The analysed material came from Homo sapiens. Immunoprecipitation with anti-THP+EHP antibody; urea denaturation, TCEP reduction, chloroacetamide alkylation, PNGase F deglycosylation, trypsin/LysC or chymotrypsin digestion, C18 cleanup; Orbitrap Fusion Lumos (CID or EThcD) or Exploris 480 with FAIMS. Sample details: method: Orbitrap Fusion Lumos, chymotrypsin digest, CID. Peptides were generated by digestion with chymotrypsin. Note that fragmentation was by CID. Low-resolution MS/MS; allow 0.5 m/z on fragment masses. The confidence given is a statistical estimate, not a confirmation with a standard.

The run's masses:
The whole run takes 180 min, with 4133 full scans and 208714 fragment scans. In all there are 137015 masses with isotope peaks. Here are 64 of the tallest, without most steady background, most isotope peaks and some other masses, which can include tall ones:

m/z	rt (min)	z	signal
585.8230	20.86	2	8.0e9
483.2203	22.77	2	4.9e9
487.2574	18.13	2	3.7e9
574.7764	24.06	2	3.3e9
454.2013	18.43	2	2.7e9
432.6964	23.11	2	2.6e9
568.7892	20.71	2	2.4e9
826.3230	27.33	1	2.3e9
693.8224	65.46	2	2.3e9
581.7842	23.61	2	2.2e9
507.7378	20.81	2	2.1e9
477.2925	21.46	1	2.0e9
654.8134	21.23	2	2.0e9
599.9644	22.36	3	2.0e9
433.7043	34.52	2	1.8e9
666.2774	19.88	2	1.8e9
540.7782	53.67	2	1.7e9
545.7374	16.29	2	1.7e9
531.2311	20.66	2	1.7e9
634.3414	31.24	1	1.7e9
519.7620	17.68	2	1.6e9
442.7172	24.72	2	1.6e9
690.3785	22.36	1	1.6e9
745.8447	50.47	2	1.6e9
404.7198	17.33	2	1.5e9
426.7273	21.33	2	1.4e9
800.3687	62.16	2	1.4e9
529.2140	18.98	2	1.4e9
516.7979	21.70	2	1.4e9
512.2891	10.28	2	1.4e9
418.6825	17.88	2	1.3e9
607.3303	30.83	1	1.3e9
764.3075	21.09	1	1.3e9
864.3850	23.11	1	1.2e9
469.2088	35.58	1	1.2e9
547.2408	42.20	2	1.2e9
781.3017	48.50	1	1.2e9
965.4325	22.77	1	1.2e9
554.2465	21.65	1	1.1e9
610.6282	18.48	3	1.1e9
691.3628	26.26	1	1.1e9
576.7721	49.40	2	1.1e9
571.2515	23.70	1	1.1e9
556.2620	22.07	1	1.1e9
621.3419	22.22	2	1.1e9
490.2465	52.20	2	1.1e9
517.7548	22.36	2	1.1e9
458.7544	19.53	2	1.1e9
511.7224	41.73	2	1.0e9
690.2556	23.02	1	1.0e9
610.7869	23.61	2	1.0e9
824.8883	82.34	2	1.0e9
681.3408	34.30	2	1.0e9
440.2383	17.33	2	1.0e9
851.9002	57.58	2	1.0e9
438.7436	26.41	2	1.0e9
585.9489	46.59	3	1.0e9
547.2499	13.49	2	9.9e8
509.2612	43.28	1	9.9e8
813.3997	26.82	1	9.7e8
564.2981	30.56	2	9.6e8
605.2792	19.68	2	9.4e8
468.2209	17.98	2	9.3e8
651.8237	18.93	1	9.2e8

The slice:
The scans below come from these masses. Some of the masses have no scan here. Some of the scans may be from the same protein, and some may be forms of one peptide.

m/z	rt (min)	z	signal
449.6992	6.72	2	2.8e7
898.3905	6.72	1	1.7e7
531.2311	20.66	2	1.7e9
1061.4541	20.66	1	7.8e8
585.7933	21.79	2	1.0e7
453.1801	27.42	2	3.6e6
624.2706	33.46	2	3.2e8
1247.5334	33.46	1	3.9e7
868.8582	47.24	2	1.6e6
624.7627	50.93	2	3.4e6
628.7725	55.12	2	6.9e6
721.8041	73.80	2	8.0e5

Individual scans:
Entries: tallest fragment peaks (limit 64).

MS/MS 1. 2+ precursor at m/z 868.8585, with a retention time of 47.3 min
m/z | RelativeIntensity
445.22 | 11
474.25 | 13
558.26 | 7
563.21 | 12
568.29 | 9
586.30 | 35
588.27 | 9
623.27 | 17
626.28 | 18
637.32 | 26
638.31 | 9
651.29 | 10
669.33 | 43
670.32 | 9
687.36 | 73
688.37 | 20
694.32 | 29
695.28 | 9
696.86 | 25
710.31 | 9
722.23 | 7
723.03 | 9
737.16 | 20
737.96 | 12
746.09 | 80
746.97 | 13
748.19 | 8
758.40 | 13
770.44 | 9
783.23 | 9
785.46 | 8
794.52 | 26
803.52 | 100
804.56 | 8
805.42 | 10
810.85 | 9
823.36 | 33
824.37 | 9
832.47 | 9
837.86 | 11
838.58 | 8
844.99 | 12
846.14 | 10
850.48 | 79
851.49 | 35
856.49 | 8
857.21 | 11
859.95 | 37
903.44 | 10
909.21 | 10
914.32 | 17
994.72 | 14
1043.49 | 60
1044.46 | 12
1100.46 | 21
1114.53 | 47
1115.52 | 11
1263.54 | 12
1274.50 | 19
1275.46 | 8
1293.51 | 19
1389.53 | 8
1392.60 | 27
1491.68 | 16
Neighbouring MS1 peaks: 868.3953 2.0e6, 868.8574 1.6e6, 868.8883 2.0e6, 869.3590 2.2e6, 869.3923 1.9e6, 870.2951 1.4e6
Assigned peaks: 623.27: y5 | 914.32: y8 | 1043.49: y9 | 1100.46: y10 | 1263.54: y11 | 1392.60: y12 | 474.25: b4 | 637.32: b5 | 823.36: b7 | 1114.53: b10 | 1274.50: b11 | 1389.53: b12 | 746.09: b13²⁺ | 803.52: b14²⁺ | 445.22: y4-H2O | 805.42: b7-H2O | 694.32: y6 or b6 | 859.95: parent-H2O²⁺ | 638.31: b5 13C | 824.37: b7 13C | 1044.46: y9 13C | 1115.52: b10 13C | 1275.46: b11 13C
Proposed sequence: RSTEYGEGYAC[+57.0215]DTDL 0.99

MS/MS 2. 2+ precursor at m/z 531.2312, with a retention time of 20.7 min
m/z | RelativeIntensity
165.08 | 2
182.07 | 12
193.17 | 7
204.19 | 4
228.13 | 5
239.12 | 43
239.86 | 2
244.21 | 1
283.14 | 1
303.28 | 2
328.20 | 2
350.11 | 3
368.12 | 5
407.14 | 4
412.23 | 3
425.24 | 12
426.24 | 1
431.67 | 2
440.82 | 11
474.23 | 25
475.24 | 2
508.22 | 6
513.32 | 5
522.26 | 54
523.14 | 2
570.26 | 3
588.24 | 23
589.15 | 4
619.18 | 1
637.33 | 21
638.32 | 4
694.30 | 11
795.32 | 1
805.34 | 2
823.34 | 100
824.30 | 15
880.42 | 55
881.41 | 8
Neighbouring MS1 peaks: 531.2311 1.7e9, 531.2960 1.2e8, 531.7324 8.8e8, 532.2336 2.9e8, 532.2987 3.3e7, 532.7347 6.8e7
Against scan 1, the neutral mass is about 675.25 Da lighter. The peaks in common include that scan's b4, b5 and b7. Shifted by that mass: that scan's y8 to 239.12 (y2 here), y9 to 368.12 (y3 here), y10 to 425.24 (y4 here), y11 to 588.24 (y5 here).
Assigned peaks: 182.07: y1 | 239.12: y2 | 368.12: y3 | 425.24: y4 | 588.24: y5 | 474.23: b4 | 637.33: b5 | 694.30: b6 | 823.34: b7 | 412.23: b7²⁺ | 880.42: b8 | 440.82: b8²⁺ | 165.08: y1-NH3 | 350.11: y3-H2O | 407.14: y4-H2O | 570.26: y5-H2O | 328.20: b3-NH3 | 805.34: b7-H2O | 522.26: parent-H2O²⁺ | 426.24: y4 13C | 475.24: b4 13C | 589.15: y5 13C | 638.32: b5 13C | 824.30: b7 13C | 881.41: b8 13C
Proposed sequence: RSTEYGEGY 0.99

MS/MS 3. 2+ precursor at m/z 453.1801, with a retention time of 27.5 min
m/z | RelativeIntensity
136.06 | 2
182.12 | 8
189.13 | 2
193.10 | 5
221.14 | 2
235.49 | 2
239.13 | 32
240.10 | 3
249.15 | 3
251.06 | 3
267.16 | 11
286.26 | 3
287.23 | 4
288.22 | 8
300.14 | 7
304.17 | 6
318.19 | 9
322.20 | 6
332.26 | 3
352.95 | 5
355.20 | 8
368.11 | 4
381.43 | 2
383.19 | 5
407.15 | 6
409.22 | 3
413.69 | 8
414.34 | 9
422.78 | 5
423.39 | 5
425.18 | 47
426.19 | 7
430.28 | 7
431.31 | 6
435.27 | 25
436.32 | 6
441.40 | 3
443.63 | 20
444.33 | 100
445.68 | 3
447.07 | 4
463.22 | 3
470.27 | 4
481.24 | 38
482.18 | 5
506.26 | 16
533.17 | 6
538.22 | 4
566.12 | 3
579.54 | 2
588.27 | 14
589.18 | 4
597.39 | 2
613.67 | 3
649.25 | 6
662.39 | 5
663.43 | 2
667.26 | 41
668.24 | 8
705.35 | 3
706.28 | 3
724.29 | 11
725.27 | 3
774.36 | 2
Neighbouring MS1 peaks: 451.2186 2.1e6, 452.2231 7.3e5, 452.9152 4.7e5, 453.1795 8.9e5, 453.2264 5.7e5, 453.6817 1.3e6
Relative to scan 2, this peptide measures about 156.10 Da lighter. The peaks in common include scan 2's y1, y2, y3, y4 and y5. Shifted by that mass: scan 2's b4 to 318.19 (b3 here), b5 to 481.24 (b4 here), b6 to 538.22 (b5 here), b7 to 667.26 (b6 here), b8 to 724.29 (b7 here).
Assigned peaks: 182.12: y1 | 239.13: y2 | 368.11: y3 | 425.18: y4 | 588.27: y5 | 189.13: b2 | 318.19: b3 | 481.24: b4 | 538.22: b5 | 667.26: b6 | 724.29: b7 | 221.14: y2-H2O | 407.15: y4-H2O | 300.14: b3-H2O | 463.22: b4-H2O | 649.25: b6-H2O | 444.33: parent-H2O²⁺ | 136.06: Y immonium | 426.19: y4 13C | 482.18: b4 13C | 589.18: y5 13C | 668.24: b6 13C | 725.27: b7 13C
Proposed sequence: STEYGEGY 0.99

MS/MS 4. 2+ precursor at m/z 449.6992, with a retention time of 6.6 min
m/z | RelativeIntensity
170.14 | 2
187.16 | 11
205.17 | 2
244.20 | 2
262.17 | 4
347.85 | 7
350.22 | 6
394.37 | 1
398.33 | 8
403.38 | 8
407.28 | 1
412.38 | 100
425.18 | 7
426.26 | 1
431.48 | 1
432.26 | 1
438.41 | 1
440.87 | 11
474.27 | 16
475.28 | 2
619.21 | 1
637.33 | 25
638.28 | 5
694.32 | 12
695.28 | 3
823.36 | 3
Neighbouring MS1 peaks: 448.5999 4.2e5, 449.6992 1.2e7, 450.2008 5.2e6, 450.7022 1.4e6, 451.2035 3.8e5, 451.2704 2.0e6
Against scan 2, this peptide measures about 163.06 Da lighter. The peaks in common include that scan's b4, b5, b6, b7 and b7²⁺. Moved by the same mass: that scan's y3 to 205.17 (y2 here), y4 to 262.17 (y3 here), y5 to 425.18 (y4 here).
Assigned peaks: 205.17: y2 | 262.17: y3 | 425.18: y4 | 244.20: b2 | 474.27: b4 | 637.33: b5 | 694.32: b6 | 347.85: b6²⁺ | 823.36: b7 | 412.38: b7²⁺ | 187.16: y2-H2O | 440.87: parent-H2O²⁺ | 426.26: y4 13C | 475.28: b4 13C | 638.28: b5 13C | 695.28: b6 13C
Proposed sequence: RSTEYGEG 0.99

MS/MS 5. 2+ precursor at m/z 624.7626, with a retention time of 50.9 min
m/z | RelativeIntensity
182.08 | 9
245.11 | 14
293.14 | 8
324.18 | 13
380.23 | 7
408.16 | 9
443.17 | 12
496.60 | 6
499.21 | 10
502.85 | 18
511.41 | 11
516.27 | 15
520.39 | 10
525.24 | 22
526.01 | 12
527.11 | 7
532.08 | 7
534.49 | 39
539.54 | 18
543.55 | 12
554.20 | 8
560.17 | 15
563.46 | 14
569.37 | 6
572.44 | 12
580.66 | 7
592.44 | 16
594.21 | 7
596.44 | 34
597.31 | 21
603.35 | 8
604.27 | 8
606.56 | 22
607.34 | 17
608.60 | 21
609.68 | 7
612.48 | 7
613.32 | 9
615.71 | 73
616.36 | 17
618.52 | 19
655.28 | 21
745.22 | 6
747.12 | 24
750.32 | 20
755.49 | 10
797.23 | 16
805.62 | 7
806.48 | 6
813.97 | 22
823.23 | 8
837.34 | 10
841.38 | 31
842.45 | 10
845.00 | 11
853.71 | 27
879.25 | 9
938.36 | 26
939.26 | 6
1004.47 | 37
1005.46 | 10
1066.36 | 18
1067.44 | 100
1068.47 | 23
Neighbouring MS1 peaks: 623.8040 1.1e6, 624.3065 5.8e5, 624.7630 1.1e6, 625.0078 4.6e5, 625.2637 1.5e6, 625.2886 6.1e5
Assigned peaks: 182.08: y1 | 499.21: y4 | 655.28: y5 | 841.38: y6 | 1004.47: y7 | 502.85: y7²⁺ | 245.11: b2 | 408.16: b3 | 594.21: b4 | 750.32: b5 | 837.34: b6 | 938.36: b7 | 1067.44: b8 | 534.49: b8²⁺ | 293.14: y2-H2O | 823.23: y6-H2O | 380.23: a3 | 615.71: parent-H2O²⁺ | 842.45: y6 13C | 939.26: b7 13C | 1005.46: y7 13C | 1068.47: b8 13C
Proposed sequence: DEYWRSTEY 0.99

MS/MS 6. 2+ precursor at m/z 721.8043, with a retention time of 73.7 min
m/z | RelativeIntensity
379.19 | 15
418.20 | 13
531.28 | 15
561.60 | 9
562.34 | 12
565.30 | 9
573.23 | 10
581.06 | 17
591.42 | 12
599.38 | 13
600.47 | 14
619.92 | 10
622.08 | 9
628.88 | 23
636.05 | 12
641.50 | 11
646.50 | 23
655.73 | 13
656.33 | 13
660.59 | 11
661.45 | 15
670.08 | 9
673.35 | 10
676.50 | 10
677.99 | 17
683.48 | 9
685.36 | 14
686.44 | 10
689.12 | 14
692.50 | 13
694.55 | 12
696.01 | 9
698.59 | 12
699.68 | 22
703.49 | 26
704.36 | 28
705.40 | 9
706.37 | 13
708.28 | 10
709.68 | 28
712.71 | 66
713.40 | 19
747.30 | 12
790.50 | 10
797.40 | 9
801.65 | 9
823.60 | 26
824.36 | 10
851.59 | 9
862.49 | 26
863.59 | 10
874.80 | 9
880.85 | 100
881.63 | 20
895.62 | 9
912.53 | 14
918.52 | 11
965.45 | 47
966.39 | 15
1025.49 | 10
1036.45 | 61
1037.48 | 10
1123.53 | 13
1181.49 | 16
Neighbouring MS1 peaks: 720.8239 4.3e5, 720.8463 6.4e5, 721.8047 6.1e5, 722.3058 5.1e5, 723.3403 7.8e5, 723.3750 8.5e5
Assigned peaks: 418.20: y3 | 531.28: y4 | 646.50: y5 | 747.30: y6 | 862.49: y7 | 965.45: y8 | 1036.45: y9 | 600.47: y10²⁺ | 628.88: y11²⁺ | 797.40: b8 | 1025.49: b10 | 1181.49: b11 | 379.19: a4 | 712.71: parent-H2O²⁺ | 863.59: y7 13C | 966.39: y8 13C | 1037.48: y9 13C
Proposed sequence: GEGYACDTDLRGW 0.98

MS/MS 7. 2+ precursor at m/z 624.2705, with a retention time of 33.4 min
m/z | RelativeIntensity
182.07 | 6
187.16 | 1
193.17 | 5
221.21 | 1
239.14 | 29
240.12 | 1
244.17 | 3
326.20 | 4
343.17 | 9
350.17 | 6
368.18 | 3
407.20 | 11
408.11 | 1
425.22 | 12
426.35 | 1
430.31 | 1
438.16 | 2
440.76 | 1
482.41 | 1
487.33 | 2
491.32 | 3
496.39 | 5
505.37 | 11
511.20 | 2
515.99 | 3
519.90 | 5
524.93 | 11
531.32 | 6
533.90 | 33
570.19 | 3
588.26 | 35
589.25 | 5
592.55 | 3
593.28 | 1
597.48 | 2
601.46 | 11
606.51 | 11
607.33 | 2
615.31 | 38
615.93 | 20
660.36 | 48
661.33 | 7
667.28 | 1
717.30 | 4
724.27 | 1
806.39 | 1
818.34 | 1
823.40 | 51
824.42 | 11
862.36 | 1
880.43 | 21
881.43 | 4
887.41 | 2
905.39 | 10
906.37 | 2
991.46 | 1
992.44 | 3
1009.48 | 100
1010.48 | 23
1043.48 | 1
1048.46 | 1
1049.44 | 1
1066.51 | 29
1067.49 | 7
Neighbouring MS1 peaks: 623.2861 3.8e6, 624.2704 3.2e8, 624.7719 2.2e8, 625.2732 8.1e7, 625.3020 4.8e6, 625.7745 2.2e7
Against scan 2, this peptide measures about 186.08 Da heavier. Shared peaks include that scan's y1, y2, y3, y4 and y5. Shifted by that mass, divided by the ion's charge: that scan's b4 to 660.36 (b5 here), b5 to 823.40 (b6 here), b6 to 880.43 (b7 here), b7 to 1009.48 (b8 here), b7²⁺ to 505.37 (b8²⁺ here).
Assigned peaks: 182.07: y1 | 239.14: y2 | 368.18: y3 | 425.22: y4 | 588.26: y5 | 717.30: y6 | 905.39: y8 | 343.17: b2 | 531.32: b4 | 660.36: b5 | 823.40: b6 | 880.43: b7 | 1009.48: b8 | 505.37: b8²⁺ | 1066.51: b9 | 533.90: b9²⁺ | 350.17: y3-H2O | 407.20: y4-H2O | 570.19: y5-H2O | 326.20: b2-NH3 | 992.44: b8-NH3 | 524.93: b9-H2O²⁺ | 615.31: parent-H2O²⁺ | 408.11: y4-H2O 13C | 426.35: y4 13C | 589.25: y5 13C | 661.33: b5 13C | 824.42: b6 13C | 881.43: b7 13C | 906.37: y8 13C | 1010.48: b8 13C | 1067.49: b9 13C
Proposed sequence: WRSTEYGEGY 0.99

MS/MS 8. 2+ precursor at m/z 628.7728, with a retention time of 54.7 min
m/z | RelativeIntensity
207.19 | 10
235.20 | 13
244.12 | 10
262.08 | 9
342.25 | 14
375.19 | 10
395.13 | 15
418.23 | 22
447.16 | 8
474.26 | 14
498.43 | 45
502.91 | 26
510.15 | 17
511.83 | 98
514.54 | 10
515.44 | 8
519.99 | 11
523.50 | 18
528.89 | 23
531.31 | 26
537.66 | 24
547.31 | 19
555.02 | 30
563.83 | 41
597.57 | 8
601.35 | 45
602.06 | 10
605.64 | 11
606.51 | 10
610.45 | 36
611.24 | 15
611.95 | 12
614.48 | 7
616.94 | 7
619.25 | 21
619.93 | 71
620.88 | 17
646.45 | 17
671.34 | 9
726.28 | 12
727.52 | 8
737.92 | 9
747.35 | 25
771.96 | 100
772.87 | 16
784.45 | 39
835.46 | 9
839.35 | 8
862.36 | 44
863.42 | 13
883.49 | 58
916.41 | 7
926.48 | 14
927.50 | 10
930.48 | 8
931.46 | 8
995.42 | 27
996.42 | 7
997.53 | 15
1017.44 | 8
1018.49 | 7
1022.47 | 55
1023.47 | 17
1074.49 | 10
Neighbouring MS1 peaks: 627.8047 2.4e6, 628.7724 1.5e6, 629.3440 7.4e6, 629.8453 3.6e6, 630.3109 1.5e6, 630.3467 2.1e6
Compared with scan 6, this peptide measures about 186.06 Da lighter. The peaks in common include that scan's y3, y4, y5, y6 and y7. Moved by the same mass: scan 6's b10 to 839.35 (b7 here), b11 to 995.42 (b8 here).
Assigned peaks: 262.08: y2 | 418.23: y3 | 531.31: y4 | 646.45: y5 | 747.35: y6 | 862.36: y7 | 1022.47: y8 | 511.83: y8²⁺ | 547.31: y9²⁺ | 235.20: b2 | 395.13: b3 | 510.15: b4 | 726.28: b6 | 839.35: b7 | 995.42: b8 | 498.43: b8²⁺ | 244.12: y2-H2O | 207.19: a2 | 619.93: parent-H2O²⁺ | 863.42: y7 13C | 996.42: b8 13C | 1023.47: y8 13C
Proposed sequence: YAC[+57.0215]DTDLRGW 0.99

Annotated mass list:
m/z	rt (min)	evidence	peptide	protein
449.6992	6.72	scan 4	RSTEYGEG	UMOD
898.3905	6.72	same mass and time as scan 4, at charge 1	RSTEYGEG	UMOD
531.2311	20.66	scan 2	RSTEYGEGY	UMOD
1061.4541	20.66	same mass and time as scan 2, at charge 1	RSTEYGEGY	UMOD
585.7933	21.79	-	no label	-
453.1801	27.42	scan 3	STEYGEGY	UMOD
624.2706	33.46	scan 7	WRSTEYGEGY	UMOD
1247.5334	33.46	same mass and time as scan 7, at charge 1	WRSTEYGEGY	UMOD
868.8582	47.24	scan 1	RSTEYGEGYAC[+57.0215]DTDL	UMOD
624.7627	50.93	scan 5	DEYWRSTEY	UMOD
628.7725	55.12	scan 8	YAC[+57.0215]DTDLRGW	UMOD
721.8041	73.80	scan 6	GEGYACDTDLRGW	UMOD

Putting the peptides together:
- Scans 1, 2, 3, 4, 5, 6, 7 and 8: 8 peptides of Uromodulin (UMOD, P07911). These scans cover residues 181-202 of its 640 residues.